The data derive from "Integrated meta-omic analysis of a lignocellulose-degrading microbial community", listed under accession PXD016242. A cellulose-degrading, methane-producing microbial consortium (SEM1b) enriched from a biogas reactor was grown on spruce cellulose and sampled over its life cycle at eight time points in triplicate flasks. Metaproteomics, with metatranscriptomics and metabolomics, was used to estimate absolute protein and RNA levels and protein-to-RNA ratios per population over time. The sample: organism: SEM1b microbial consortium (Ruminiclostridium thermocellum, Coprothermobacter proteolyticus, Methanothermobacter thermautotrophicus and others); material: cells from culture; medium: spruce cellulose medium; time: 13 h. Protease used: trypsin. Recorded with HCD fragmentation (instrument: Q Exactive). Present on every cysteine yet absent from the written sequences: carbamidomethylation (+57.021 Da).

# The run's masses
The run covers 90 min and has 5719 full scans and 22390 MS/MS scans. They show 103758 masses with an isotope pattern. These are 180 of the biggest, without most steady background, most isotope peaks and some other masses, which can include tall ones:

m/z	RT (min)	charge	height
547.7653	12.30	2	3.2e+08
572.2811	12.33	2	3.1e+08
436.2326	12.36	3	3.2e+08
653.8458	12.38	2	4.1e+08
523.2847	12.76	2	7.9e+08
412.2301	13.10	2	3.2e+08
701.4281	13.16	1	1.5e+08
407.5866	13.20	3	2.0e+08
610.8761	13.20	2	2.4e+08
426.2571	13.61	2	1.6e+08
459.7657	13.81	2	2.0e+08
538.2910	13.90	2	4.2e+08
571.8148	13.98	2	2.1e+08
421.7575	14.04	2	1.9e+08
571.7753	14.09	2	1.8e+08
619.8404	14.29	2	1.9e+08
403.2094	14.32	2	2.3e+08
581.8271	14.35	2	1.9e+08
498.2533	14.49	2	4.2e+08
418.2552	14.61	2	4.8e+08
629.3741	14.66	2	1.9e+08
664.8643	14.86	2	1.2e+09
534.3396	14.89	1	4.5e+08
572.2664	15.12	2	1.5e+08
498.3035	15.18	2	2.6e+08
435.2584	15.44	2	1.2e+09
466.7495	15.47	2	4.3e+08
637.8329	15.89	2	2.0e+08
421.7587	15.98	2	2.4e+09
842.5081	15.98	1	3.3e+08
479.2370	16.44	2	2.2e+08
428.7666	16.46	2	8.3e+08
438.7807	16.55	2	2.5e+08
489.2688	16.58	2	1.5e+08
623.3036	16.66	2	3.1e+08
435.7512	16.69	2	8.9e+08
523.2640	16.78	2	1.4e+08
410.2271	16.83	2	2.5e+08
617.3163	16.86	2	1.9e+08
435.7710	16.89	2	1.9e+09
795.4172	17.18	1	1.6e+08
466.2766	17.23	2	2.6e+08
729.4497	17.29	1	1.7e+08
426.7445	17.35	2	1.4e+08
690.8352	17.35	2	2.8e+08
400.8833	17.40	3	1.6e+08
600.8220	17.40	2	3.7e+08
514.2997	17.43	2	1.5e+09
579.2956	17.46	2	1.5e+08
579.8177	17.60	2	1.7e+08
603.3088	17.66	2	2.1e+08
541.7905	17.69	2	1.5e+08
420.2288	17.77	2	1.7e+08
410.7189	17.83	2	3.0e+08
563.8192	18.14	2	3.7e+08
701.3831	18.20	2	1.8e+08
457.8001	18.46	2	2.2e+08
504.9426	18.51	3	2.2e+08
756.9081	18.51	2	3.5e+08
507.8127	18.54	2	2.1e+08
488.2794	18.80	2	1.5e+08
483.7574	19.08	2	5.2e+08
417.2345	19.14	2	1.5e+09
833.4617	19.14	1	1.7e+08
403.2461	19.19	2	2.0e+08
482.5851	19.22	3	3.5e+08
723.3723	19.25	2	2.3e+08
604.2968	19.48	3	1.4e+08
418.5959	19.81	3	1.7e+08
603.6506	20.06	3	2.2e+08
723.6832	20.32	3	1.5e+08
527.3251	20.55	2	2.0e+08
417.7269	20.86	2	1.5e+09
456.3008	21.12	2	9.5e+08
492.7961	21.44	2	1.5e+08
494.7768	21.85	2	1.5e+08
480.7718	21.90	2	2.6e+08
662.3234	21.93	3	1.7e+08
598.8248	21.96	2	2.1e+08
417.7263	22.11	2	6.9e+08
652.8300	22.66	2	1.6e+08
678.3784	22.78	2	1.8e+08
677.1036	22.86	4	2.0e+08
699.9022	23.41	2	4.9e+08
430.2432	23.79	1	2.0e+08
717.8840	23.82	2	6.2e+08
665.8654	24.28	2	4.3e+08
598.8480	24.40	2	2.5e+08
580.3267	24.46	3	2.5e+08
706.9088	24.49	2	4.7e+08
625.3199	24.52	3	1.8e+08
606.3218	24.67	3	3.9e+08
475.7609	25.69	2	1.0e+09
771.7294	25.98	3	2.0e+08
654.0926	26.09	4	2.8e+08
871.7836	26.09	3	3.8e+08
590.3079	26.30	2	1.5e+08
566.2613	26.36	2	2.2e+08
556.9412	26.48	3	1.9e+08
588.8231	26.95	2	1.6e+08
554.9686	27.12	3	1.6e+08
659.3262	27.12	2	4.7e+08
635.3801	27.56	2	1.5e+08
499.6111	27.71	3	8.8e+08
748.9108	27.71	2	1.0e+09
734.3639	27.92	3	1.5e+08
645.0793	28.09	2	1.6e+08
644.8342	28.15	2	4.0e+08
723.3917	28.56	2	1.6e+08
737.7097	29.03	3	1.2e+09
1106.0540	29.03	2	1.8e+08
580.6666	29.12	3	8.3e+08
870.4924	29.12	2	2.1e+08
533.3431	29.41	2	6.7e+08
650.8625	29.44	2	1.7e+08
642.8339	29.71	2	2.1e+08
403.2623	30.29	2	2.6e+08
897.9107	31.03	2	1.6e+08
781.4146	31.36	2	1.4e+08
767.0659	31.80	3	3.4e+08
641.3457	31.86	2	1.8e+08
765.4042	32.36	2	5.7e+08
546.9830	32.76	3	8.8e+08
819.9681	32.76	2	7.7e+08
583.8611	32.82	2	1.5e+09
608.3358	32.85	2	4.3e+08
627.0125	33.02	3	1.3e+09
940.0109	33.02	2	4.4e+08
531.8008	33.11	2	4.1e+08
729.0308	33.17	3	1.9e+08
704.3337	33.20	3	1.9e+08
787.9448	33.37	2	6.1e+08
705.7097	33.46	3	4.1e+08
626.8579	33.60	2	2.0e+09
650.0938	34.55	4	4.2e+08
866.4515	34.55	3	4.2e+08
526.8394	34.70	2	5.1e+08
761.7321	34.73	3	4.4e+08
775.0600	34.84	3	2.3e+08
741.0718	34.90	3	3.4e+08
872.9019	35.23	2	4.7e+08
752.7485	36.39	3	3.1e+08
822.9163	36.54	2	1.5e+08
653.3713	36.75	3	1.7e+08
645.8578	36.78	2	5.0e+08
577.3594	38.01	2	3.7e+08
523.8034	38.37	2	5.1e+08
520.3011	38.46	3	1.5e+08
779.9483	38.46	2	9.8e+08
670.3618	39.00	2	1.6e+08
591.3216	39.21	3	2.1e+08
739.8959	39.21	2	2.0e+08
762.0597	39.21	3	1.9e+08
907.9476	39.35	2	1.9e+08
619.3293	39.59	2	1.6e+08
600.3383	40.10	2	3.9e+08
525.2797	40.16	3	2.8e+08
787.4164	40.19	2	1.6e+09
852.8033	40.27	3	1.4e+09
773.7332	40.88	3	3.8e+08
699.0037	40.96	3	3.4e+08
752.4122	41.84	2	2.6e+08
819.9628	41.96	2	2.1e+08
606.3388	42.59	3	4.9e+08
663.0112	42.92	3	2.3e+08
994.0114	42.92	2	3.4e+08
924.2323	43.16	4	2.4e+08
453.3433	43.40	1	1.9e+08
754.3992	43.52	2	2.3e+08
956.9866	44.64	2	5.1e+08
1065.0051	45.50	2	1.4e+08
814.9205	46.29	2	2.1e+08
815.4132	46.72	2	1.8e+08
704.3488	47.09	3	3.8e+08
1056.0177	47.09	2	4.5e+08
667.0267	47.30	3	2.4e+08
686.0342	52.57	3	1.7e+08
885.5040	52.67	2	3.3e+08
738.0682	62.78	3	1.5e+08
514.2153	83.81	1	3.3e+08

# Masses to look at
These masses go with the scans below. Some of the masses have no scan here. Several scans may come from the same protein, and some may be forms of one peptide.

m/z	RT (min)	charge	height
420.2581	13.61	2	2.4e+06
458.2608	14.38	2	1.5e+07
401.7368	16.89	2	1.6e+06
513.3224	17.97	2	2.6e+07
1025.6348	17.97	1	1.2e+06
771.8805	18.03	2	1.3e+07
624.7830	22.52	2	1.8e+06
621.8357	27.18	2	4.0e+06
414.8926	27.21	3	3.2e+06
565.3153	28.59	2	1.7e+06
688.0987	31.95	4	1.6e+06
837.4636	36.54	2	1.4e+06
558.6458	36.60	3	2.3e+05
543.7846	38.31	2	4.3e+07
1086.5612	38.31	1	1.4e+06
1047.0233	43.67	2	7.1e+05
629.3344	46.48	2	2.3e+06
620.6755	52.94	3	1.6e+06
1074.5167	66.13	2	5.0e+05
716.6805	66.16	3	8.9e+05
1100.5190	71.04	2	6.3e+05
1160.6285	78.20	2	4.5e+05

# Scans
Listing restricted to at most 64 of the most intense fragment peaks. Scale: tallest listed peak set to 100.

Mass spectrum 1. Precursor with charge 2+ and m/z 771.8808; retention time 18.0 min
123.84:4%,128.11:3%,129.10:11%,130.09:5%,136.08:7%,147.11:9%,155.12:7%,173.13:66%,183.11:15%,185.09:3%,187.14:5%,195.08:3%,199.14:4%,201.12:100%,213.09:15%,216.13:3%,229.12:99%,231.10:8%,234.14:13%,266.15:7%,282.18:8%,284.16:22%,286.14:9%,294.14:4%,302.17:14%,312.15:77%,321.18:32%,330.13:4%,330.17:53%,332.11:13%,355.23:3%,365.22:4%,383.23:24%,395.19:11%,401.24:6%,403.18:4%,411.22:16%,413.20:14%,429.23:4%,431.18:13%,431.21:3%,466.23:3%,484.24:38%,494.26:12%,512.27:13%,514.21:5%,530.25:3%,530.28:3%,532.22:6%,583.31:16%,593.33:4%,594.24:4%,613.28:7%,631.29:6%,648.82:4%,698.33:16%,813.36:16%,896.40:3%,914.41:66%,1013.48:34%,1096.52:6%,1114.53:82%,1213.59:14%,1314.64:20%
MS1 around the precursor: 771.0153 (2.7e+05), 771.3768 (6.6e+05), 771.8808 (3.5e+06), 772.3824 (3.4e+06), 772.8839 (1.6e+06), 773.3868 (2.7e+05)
Annotation:
- 147.11: y1
- 234.14: y2
- 321.18: y3
- 484.24: y4
- 583.31: y5
- 698.33: y6
- 813.36: y7
- 914.41: y8
- 1013.48: y9
- 1114.53: y10
- 1213.59: y11
- 1314.64: y12
- 229.12: b2
- 330.17: b3
- 429.23: b4
- 530.28: b5
- 129.10: y1-H2O
- 130.09: y1-NH3
- 216.13: y2-H2O
- 466.23: y4-H2O
- 896.40: y8-H2O
- 1096.52: y10-H2O
- 648.82: y12-H2O(2+)
- 312.15: b3-H2O
- 411.22: b4-H2O
- 512.27: b5-H2O
- 201.12: a2
- 302.17: a3
- 401.24: a4
- 213.09: int(ET-H2O)
- 231.10: int(ET)
- 330.13: int(DDV)
- 332.11: int(TDD)
- 431.18: int(VTDD)
- 431.21: int(ETVT)
- 136.08: imm(Y)
Hits:
1) VETVTVTDDVYSSK (confidence 99%)
Source protein: PTS-dependent dihydroxyacetone kinase,dihydroxyacetone-binding subunit DhaK (dhaK, F4LS04, Tepidanaerobacter acetatoxydans)

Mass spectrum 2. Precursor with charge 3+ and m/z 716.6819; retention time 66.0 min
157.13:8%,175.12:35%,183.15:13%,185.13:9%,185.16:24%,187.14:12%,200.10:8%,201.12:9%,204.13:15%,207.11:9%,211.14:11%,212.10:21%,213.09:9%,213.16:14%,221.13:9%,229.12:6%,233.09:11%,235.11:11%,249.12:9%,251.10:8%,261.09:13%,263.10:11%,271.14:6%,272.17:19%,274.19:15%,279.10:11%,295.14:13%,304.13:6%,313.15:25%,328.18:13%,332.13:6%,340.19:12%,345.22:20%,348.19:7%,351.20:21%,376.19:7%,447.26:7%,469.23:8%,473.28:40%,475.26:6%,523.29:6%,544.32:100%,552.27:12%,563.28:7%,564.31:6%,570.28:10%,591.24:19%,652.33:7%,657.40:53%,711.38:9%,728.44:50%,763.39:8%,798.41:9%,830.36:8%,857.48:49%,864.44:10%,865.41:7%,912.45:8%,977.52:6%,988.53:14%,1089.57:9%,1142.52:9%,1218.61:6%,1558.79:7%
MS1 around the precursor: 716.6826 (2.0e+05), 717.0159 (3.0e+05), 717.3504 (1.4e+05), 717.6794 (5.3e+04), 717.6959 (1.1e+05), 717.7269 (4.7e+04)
Annotation:
- 175.12: y1
- 274.19: y2
- 345.22: y3
- 473.28: y4
- 544.32: y5
- 657.40: y6
- 728.44: y7
- 857.48: y8
- 988.53: y9
- 1089.57: y10
- 1218.61: y11
- 279.10: b2
- 591.24: b5
- 261.09: b2-H2O
- 251.10: a2
- 157.13: int(AL-CO)
- 183.15: int(PL-CO)
- 185.13: int(AL)
- 200.10: int(AQ)
- 211.14: int(PL)
- 212.10: int(PN)
- 213.09: int(DP)
- 233.09: int(TM)
- 271.14: int(AQA)
- 295.14: int(PNT-H2O)
- 313.15: int(PNT)
- 332.13: int(MEA)
- 340.19: int(PLE)
- 469.23: int(PLEE)
- 523.29: int(PNTPL)
- 570.28: int(PLEET)
- 652.33: int(PNTPLE)
Hits:
1) YDPNTPLEETMEALAQAVR (confidence 99%)
Source protein: Aldo/keto reductase (Cst_c25490, L7VSZ9, Thermoclostridium stercorarium)

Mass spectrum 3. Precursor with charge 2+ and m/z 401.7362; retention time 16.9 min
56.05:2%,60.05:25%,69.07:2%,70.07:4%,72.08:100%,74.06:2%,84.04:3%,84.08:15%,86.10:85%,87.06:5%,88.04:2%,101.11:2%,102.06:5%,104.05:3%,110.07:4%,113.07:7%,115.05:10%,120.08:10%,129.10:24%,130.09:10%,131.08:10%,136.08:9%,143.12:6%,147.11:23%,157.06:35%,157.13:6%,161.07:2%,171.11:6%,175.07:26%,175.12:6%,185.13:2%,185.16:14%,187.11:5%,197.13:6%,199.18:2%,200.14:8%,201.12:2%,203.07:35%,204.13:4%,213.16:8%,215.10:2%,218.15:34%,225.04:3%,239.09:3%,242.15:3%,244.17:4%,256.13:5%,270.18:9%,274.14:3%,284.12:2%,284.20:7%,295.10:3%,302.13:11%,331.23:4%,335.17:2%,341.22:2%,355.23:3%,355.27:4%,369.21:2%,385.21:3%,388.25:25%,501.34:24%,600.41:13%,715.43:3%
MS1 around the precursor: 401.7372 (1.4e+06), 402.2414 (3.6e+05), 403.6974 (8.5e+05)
Annotation:
- 147.11: y1
- 218.15: y2
- 331.23: y3
- 388.25: y4
- 501.34: y5
- 600.41: y6
- 715.43: y7
- 203.07: b2
- 302.13: b3
- 129.10: y1-H2O
- 130.09: y1-NH3
- 200.14: y2-H2O
- 201.12: y2-NH3
- 284.12: b3-H2O
- 60.05: a1
- 175.07: a2
- 274.14: a3
- 143.12: int(LG-CO)
- 157.13: int(IA-CO)
- 171.11: int(LG)
- 185.13: int(IA)
- 185.16: int(VL-CO)
- 187.11: int(DV-CO)
- 213.16: int(VL)
- 215.10: int(DV)
- 242.15: int(GIA)
- 270.18: int(VLG)
- 284.20: int(LGI)
- 355.23: int(LGIA)
- 385.21: int(DVLG)
- 72.08: imm(V)
- 84.08: imm(K-NH3)
- 86.10: imm(L/I)
- 88.04: imm(D)
- 101.11: imm(K)
Hits:
1) SDVLGIAK (confidence 99%)
Source protein: serine-type D-Ala-D-Ala carboxypeptidase (Cthe_1171, A3DEM4, Acetivibrio thermocellus)

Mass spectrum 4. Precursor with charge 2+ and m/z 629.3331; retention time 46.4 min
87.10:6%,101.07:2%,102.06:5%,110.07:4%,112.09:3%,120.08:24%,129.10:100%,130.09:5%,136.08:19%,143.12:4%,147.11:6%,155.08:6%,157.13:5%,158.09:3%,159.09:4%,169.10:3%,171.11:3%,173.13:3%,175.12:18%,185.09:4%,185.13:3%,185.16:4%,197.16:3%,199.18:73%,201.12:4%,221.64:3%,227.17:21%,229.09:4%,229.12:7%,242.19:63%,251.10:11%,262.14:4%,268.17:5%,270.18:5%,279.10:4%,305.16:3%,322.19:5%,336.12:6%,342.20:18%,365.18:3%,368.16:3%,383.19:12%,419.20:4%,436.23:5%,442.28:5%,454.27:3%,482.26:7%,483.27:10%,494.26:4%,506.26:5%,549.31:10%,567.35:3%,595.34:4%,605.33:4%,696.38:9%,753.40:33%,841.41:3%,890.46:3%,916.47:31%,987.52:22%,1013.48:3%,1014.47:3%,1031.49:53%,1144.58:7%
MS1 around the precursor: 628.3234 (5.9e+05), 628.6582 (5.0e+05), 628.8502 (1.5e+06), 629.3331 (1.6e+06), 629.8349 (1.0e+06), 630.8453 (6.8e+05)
Annotation:
- 175.12: y1
- 322.19: y2
- 436.23: y3
- 549.31: y4
- 696.38: y5
- 753.40: y6
- 916.47: y7
- 1031.49: y8
- 1144.58: y9
- 227.17: b2
- 342.20: b3
- 158.09: y1-NH3
- 305.16: y2-NH3
- 419.20: y3-NH3
- 1013.48: y8-H2O
- 1014.47: y8-NH3
- 199.18: a2
- 201.12: int(LD-CO)
- 229.12: int(LD)
- 251.10: int(DY-CO)
- 279.10: int(DY)
- 336.12: int(DYG)
- 368.16: int(YGF)
- 112.09: imm(R-NH3)
- 120.08: imm(F)
- 136.08: imm(Y)
Hits:
1) LLDYGFLNFR (confidence 99%)
Source protein: serine-type D-Ala-D-Ala carboxypeptidase (Cthe_1171, A3DEM4, Acetivibrio thermocellus)

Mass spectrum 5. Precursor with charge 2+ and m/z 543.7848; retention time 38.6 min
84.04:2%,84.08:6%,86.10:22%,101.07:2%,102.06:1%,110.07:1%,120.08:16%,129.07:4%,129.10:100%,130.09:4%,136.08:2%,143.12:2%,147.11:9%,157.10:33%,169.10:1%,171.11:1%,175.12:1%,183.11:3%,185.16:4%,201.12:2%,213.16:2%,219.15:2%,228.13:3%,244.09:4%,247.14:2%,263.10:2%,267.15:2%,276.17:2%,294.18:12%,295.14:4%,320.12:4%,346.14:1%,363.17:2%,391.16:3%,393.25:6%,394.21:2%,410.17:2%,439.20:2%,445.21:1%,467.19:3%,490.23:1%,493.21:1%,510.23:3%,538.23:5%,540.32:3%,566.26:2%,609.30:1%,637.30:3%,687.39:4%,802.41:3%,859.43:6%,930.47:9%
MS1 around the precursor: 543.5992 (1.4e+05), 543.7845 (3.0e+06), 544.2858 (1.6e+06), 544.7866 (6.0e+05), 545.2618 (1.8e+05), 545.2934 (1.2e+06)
Annotation:
- 147.11: y1
- 294.18: y2
- 393.25: y3
- 540.32: y4
- 687.39: y5
- 802.41: y6
- 859.43: y7
- 930.47: y8
- 157.10: b2
- 228.13: b3
- 130.09: y1-NH3
- 276.17: y2-H2O
- 129.10: a2
- 101.07: int(AG-CO)
- 129.07: int(AG)
- 143.12: int(VA-CO)
- 171.11: int(VA)
- 219.15: int(FV-CO)
- 244.09: int(AGD)
- 247.14: int(FV)
- 263.10: int(DF)
- 267.15: int(FF-CO)
- 295.14: int(FF)
- 320.12: int(GDF)
- 391.16: int(AGDF)
- 394.21: int(FFV)
- 410.17: int(DFF)
- 467.19: int(GDFF)
- 84.08: imm(K-NH3)
- 120.08: imm(F)
Hits:
1) GVAGDFFVFK (confidence 99%)
Source protein: PTS-dependent dihydroxyacetone kinase,dihydroxyacetone-binding subunit DhaK (dhaK, F4LS04, Tepidanaerobacter acetatoxydans)

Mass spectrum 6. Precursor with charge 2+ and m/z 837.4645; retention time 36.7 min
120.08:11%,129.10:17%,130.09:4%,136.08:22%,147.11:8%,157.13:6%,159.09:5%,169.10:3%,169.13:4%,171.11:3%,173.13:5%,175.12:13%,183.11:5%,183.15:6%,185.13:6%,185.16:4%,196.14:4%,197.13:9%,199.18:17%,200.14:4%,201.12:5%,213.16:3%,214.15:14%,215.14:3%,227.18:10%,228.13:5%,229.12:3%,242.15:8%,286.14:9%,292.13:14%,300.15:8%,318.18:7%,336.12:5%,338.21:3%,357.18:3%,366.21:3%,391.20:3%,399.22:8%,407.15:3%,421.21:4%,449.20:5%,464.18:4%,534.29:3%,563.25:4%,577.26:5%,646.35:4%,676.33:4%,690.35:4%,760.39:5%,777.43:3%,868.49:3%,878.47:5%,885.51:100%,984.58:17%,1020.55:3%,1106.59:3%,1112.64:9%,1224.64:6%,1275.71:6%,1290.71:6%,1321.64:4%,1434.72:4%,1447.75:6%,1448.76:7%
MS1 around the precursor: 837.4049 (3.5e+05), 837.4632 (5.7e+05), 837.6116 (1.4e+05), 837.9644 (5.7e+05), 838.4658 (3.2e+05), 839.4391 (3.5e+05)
Annotation:
- 175.12: y1
- 885.51: y9
- 984.58: y10
- 1112.64: y11
- 1275.71: y12
- 1447.75: y14
- 227.18: b2
- 399.22: b4
- 690.35: b6
- 868.49: y9-NH3
- 199.18: a2
- 157.13: int(AL-CO)
- 169.10: int(PA)
- 169.13: int(VP-CO)
- 171.11: int(LG)
- 173.13: int(SI-CO)
- 183.11: int(SI-H2O)
- 185.13: int(AL)
- 197.13: int(VP)
- 200.14: int(QV-CO)
- 201.12: int(SI)
- 228.13: int(QV)
- 242.15: int(IGA)
- 286.14: int(LGD)
- 292.13: int(YQ)
- 336.12: int(GDY)
- 357.18: int(PATS)
- 391.20: int(YQV)
- 407.15: int(DYQ)
- 449.20: int(LGDY)
- 464.18: int(GDYQ)
- 136.08: imm(Y)
- 1448.76: y14 13C
Hits:
1) LLGDYQVPATSIGALR (confidence 90%)
Source protein: Beta-ketoacyl-acyl-carrier-protein synthase I (Cthe_0132, A3DBP4, Acetivibrio thermocellus)

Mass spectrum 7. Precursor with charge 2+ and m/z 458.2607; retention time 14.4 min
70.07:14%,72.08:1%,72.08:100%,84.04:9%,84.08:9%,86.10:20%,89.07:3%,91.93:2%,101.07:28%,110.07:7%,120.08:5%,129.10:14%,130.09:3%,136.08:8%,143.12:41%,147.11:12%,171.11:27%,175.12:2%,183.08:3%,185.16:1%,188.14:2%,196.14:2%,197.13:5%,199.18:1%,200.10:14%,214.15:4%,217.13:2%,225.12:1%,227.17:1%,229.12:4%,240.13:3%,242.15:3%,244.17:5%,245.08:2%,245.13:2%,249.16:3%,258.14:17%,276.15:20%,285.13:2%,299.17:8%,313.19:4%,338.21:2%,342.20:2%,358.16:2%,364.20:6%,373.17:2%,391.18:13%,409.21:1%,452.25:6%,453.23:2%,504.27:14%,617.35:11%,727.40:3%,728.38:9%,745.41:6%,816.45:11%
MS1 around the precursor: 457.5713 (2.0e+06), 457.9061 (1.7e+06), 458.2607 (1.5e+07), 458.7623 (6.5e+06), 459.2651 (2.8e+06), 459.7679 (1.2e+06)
Annotation: none
Hits: no reliable match

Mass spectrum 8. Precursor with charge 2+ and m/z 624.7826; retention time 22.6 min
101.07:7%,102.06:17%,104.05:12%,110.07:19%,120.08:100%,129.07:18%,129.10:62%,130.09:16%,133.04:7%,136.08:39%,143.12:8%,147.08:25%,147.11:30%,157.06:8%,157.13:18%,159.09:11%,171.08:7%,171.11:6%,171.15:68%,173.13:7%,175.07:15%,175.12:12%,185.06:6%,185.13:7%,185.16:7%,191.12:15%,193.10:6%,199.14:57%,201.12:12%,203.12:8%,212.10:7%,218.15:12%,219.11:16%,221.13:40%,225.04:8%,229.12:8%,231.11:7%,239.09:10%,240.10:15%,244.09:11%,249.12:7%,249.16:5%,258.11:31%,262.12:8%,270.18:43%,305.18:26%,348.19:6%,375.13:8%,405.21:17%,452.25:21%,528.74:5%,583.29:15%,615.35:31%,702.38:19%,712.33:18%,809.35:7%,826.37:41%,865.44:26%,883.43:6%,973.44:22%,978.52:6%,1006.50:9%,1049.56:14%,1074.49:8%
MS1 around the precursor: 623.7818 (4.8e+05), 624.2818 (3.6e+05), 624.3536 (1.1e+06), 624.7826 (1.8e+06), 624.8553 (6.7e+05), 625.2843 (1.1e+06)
Annotation:
- 147.11: y1
- 218.15: y2
- 305.18: y3
- 452.25: y4
- 583.29: y5
- 712.33: y6
- 826.37: y7
- 973.44: y8
- 1074.49: y9
- 175.07: b2
- 129.10: y1-H2O
- 130.09: y1-NH3
- 201.12: y2-NH3
- 809.35: y7-NH3
- 528.74: y9-H2O(2+)
- 157.06: b2-H2O
- 258.11: b3-H2O
- 147.08: a2
- 375.13: int(NEM)
- 102.06: imm(E)
- 104.05: imm(M)
- 120.08: imm(F)
Hits:
1) SSTFNEMFSAK (confidence 99%)
Source protein: serine-type D-Ala-D-Ala carboxypeptidase (Cthe_1171, A3DEM4, Acetivibrio thermocellus)

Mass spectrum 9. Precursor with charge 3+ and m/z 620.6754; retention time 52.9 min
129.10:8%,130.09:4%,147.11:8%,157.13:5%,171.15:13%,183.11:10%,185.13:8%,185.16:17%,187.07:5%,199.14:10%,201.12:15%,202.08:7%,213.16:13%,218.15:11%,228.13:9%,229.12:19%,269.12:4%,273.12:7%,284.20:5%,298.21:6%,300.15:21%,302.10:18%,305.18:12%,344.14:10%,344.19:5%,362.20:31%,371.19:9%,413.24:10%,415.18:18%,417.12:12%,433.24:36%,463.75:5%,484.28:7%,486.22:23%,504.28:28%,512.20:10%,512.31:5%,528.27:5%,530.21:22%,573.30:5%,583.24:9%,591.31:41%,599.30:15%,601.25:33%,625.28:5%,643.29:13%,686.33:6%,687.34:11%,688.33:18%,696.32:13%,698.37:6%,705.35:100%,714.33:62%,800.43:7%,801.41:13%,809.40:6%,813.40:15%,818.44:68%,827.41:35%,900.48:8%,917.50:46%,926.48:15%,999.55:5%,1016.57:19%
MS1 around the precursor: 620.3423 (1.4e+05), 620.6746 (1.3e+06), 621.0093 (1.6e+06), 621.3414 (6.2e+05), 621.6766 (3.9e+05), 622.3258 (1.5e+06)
Annotation: none
Hits: no confident match

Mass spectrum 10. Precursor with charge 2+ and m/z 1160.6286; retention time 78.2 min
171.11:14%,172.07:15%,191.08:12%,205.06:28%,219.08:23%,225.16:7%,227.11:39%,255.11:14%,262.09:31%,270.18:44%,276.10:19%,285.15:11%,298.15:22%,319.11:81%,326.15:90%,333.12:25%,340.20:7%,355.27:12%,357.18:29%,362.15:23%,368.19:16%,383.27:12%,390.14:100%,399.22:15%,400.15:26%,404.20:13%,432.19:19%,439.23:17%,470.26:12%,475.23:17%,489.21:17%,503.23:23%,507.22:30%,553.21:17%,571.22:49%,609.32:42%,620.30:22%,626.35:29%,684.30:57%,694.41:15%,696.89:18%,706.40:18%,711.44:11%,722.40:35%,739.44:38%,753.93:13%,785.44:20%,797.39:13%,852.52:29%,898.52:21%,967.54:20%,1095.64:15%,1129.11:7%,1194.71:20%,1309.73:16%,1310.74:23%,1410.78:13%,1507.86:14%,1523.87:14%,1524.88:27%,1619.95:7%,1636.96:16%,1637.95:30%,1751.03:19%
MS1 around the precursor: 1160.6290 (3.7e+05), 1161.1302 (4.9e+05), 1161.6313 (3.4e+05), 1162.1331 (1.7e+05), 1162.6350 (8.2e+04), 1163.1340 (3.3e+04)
Annotation: none
Hits: unknown

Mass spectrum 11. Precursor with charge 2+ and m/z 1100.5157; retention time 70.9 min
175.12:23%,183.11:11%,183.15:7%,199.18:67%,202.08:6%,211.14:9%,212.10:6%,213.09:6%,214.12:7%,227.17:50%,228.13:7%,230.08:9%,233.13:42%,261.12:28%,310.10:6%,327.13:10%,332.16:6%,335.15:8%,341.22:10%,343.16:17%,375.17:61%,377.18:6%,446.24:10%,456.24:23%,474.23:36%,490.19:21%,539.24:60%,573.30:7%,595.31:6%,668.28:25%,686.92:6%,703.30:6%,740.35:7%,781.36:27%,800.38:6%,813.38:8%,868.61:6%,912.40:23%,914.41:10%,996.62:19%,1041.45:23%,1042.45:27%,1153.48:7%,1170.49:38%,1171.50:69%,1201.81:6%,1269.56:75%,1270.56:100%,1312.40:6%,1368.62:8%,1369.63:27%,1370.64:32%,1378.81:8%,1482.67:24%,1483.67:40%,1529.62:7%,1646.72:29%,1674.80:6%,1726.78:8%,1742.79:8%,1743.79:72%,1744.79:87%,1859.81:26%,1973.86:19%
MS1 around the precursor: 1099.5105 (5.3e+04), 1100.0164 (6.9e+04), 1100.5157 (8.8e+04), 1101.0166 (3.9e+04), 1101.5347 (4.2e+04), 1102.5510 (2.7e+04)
Annotation:
- 175.12: y1
- 335.15: y2
- 539.24: y4
- 668.28: y5
- 781.36: y6
- 912.40: y7
- 1041.45: y8
- 1170.49: y9
- 1269.56: y10
- 1368.62: y11
- 1483.67: y12
- 1646.72: y13
- 1743.79: y14
- 227.17: b2
- 341.22: b3
- 456.24: b4
- 1153.48: y9-NH3
- 813.38: b7-H2O
- 199.18: a2
- 202.08: int(ND-CO)
- 213.09: int(DP)
- 228.13: int(IN)
- 230.08: int(ND)
- 233.13: int(PY-CO)
- 261.12: int(PY)
- 327.13: int(NDP)
- 343.16: int(IND)
- 490.19: int(NDPY)
- 1042.45: y8 13C
- 1171.50: y9 13C
- 1270.56: y10 13C
- 1369.63: y11 13C
- 1370.64: y11 13C2
- 1744.79: y14 13C
Hits:
1) LINDPYDVVEEMLEGFCR via the M+1 peak (confidence 99%)
Source protein: PTS-dependent dihydroxyacetone kinase,dihydroxyacetone-binding subunit DhaK (dhaK, F4LS04, Tepidanaerobacter acetatoxydans)

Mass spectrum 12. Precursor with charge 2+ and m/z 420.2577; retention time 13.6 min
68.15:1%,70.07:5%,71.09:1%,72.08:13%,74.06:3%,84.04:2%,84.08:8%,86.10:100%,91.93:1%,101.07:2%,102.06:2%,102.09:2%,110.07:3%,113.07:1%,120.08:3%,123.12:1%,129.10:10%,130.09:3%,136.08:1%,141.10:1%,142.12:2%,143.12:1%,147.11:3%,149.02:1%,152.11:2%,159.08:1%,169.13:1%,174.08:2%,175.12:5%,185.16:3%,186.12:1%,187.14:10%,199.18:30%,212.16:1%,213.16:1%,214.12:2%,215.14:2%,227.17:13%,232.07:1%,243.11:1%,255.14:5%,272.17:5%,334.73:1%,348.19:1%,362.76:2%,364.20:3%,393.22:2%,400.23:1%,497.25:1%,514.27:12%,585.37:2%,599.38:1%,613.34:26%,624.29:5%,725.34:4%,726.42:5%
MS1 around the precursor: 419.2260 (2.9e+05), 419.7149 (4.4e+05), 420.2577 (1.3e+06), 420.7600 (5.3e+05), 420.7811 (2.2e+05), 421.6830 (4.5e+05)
Annotation:
- 175.12: y1
- 272.17: y2
- 400.23: y3
- 514.27: y4
- 613.34: y5
- 726.42: y6
- 227.17: b2
- 255.14: y2-NH3
- 497.25: y4-NH3
- 199.18: a2
- 185.16: int(LV-CO)
- 186.12: int(VN-CO)
- 213.16: int(LV)
- 214.12: int(VN)
- 243.11: int(NQ)
- 70.07: imm(P)
- 72.08: imm(V)
- 84.04: imm(Q-NH3)
- 86.10: imm(L/I)
- 101.07: imm(Q)
Hits:
1) LLVNQPR (confidence 98%)
Source protein: Aldo/keto reductase (Cst_c25490, L7VSZ9, Thermoclostridium stercorarium)

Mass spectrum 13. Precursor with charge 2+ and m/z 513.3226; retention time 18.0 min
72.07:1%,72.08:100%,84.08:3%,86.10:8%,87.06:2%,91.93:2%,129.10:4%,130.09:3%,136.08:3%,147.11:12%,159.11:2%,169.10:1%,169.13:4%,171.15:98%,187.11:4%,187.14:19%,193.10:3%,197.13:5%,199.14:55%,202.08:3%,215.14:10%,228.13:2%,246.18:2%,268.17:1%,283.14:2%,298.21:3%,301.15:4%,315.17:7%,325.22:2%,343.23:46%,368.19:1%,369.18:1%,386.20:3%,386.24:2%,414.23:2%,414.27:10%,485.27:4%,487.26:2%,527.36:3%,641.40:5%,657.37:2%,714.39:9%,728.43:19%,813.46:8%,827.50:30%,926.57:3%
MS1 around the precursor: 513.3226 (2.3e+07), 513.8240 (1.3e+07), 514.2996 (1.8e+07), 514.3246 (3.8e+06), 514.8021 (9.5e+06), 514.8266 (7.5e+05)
Annotation:
- 147.11: y1
- 246.18: y2
- 343.23: y3
- 414.27: y4
- 527.36: y5
- 641.40: y6
- 728.43: y7
- 827.50: y8
- 926.57: y9
- 199.14: b2
- 298.21: b3
- 129.10: y1-H2O
- 130.09: y1-NH3
- 325.22: y3-H2O
- 171.15: a2
- 159.11: int(VS-CO)
- 169.10: int(AP)
- 169.13: int(PV-CO)
- 187.11: int(VS)
- 197.13: int(PV)
- 202.08: int(SN)
- 228.13: int(NL)
- 268.17: int(APV)
- 283.14: int(VSN-H2O)
- 301.15: int(VSN)
- 315.17: int(SNL)
- 386.20: int(SNLA)
- 414.23: int(VSNL)
- 72.08: imm(V)
- 84.08: imm(K-NH3)
- 86.10: imm(L/I)
- 87.06: imm(N)
Hits:
1) VVVSNLAPVK (confidence 99%)
Source protein: PTS-dependent dihydroxyacetone kinase,dihydroxyacetone-binding subunit DhaK (dhaK, F4LS04, Tepidanaerobacter acetatoxydans)

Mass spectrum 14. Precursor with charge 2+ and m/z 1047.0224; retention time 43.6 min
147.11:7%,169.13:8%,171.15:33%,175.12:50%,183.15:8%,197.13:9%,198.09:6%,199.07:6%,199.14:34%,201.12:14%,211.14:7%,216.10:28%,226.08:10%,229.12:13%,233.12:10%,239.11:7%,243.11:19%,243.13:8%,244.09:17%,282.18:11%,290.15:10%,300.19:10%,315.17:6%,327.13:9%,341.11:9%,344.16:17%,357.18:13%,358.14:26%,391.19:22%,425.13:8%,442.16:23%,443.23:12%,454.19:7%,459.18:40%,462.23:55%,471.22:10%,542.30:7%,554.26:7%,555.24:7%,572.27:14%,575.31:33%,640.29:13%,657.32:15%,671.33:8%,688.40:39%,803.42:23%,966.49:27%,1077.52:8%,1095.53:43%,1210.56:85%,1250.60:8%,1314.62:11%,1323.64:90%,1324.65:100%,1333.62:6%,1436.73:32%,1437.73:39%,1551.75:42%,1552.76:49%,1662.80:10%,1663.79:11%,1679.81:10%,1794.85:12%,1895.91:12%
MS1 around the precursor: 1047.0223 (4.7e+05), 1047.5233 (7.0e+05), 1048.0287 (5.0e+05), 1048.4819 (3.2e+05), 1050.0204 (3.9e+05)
Annotation:
- 175.12: y1
- 290.15: y2
- 391.19: y3
- 462.23: y4
- 575.31: y5
- 688.40: y6
- 803.42: y7
- 966.49: y8
- 1095.53: y9
- 1210.56: y10
- 1323.64: y11
- 1436.73: y12
- 1551.75: y13
- 1679.81: y14
- 199.14: b2
- 300.19: b3
- 542.30: b5
- 657.32: b6
- 1077.52: y9-H2O
- 1662.80: y14-NH3
- 282.18: b3-H2O
- 640.29: b6-NH3
- 171.15: a2
- 198.09: int(TN-H2O)
- 201.12: int(VT)
- 216.10: int(TN)
- 229.12: int(DI)
- 243.11: int(NQ)
- 244.09: int(QD)
- 315.17: int(VTN)
- 344.16: int(TNQ)
- 357.18: int(QDI)
- 358.14: int(NQD)
- 443.23: int(VTNQ)
- 459.18: int(TNQD)
- 471.22: int(NQDI)
- 1324.65: y11 13C
- 1437.73: y12 13C
- 1552.76: y13 13C
- 1663.79: y14-NH3 13C
Hits:
1) VVTNQDIIDEYDIIATDR (confidence 99%)
Source protein: Beta-ketoacyl-acyl-carrier-protein synthase I (Cthe_0132, A3DBP4, Acetivibrio thermocellus)

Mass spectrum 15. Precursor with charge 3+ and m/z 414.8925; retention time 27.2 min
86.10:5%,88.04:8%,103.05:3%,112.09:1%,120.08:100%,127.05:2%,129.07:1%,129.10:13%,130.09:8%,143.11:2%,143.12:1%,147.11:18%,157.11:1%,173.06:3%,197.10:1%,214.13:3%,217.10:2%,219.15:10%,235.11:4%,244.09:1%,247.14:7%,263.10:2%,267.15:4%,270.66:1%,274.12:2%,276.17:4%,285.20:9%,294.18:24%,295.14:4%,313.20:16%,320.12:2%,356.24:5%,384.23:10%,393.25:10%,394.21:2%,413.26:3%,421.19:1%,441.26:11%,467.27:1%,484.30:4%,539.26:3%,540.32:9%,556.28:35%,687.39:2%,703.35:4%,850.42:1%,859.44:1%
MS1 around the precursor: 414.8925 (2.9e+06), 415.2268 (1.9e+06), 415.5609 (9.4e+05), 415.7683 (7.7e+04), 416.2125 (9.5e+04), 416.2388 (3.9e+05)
Compared with scan 5, this peptide measures about 156.10 Da heavier. Recurring here: that scan's y1, y2, y3, y4, y5 and y7. Shifted by that mass: that scan's b2 to 313.20 (b3 here), b3 to 384.23 (b4 here).
Annotation:
- 147.11: y1
- 294.18: y2
- 393.25: y3
- 540.32: y4
- 270.66: y4(2+)
- 687.39: y5
- 859.44: y7
- 214.13: b2
- 313.20: b3
- 384.23: b4
- 441.26: b5
- 556.28: b6
- 703.35: b7
- 850.42: b8
- 129.10: y1-H2O
- 130.09: y1-NH3
- 276.17: y2-H2O
- 197.10: b2-NH3
- 539.26: b6-NH3
- 285.20: a3
- 356.24: a4
- 413.26: a5
- 129.07: int(AG)
- 173.06: int(GD)
- 219.15: int(FV-CO)
- 235.11: int(DF-CO)
- 244.09: int(AGD)
- 247.14: int(FV)
- 263.10: int(DF)
- 267.15: int(FF-CO)
- 295.14: int(FF)
- 320.12: int(GDF)
- 394.21: int(FFV)
- 88.04: imm(D)
- 112.09: imm(R-NH3)
- 120.08: imm(F)
Hits:
1) RGVAGDFFVFK (confidence 99%)
Source protein: PTS-dependent dihydroxyacetone kinase,dihydroxyacetone-binding subunit DhaK (dhaK, F4LS04, Tepidanaerobacter acetatoxydans)

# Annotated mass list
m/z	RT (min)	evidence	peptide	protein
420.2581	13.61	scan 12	LLVNQPR	Aldo/keto reductase (L7VSZ9)
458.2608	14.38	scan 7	no label	-
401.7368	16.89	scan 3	SDVLGIAK	serine-type D-Ala-D-Ala carboxypeptidase (A3DEM4)
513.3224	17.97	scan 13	VVVSNLAPVK	dhaK
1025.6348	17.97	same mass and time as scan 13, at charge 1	VVVSNLAPVK	dhaK
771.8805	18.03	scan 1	VETVTVTDDVYSSK	dhaK
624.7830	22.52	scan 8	SSTFNEMFSAK	serine-type D-Ala-D-Ala carboxypeptidase (A3DEM4)
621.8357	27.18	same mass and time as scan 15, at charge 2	RGVAGDFFVFK	dhaK
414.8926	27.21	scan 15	RGVAGDFFVFK	dhaK
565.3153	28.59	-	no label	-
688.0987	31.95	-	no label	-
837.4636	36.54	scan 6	LLGDYQVPATSIGALR	Beta-ketoacyl-acyl-carrier-protein synthase I (A3DBP4)
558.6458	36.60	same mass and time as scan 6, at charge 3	LLGDYQVPATSIGALR	Beta-ketoacyl-acyl-carrier-protein synthase I (A3DBP4)
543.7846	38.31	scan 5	GVAGDFFVFK	dhaK
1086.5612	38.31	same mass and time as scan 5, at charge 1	GVAGDFFVFK	dhaK
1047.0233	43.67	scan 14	VVTNQDIIDEYDIIATDR	Beta-ketoacyl-acyl-carrier-protein synthase I (A3DBP4)
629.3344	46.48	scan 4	LLDYGFLNFR	serine-type D-Ala-D-Ala carboxypeptidase (A3DEM4)
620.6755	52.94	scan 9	no label	-
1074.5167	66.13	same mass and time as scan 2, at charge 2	YDPNTPLEETMEALAQAVR	Aldo/keto reductase (L7VSZ9)
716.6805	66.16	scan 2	YDPNTPLEETMEALAQAVR	Aldo/keto reductase (L7VSZ9)
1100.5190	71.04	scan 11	LINDPYDVVEEMLEGFCR via the M+1 peak	dhaK
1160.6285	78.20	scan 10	no label	-

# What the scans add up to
- Scans 1, 5, 11, 13 and 15: 5 peptides of PTS-dependent dihydroxyacetone kinase,dihydroxyacetone-binding subunit DhaK (dhaK, F4LS04, Tepidanaerobacter acetatoxydans). These scans cover residues 4-21, 36-45, 129-142 and 148-158 of its 331 residues.
- Scans 2 and 12: 2 peptides of Aldo/keto reductase (Cst_c25490, L7VSZ9, Thermoclostridium stercorarium). These scans cover residues 141-159 and 190-196 of its 330 residues.
- Scans 3, 4 and 8: 3 peptides of serine-type D-Ala-D-Ala carboxypeptidase (Cthe_1171, A3DEM4, Acetivibrio thermocellus). These scans cover residues 187-197, 266-275 and 333-340 of its 415 residues.
- Scans 6 and 14: 2 peptides of Beta-ketoacyl-acyl-carrier-protein synthase I (Cthe_0132, A3DBP4, Acetivibrio thermocellus). These scans cover residues 32-49 and 98-113 of its 345 residues.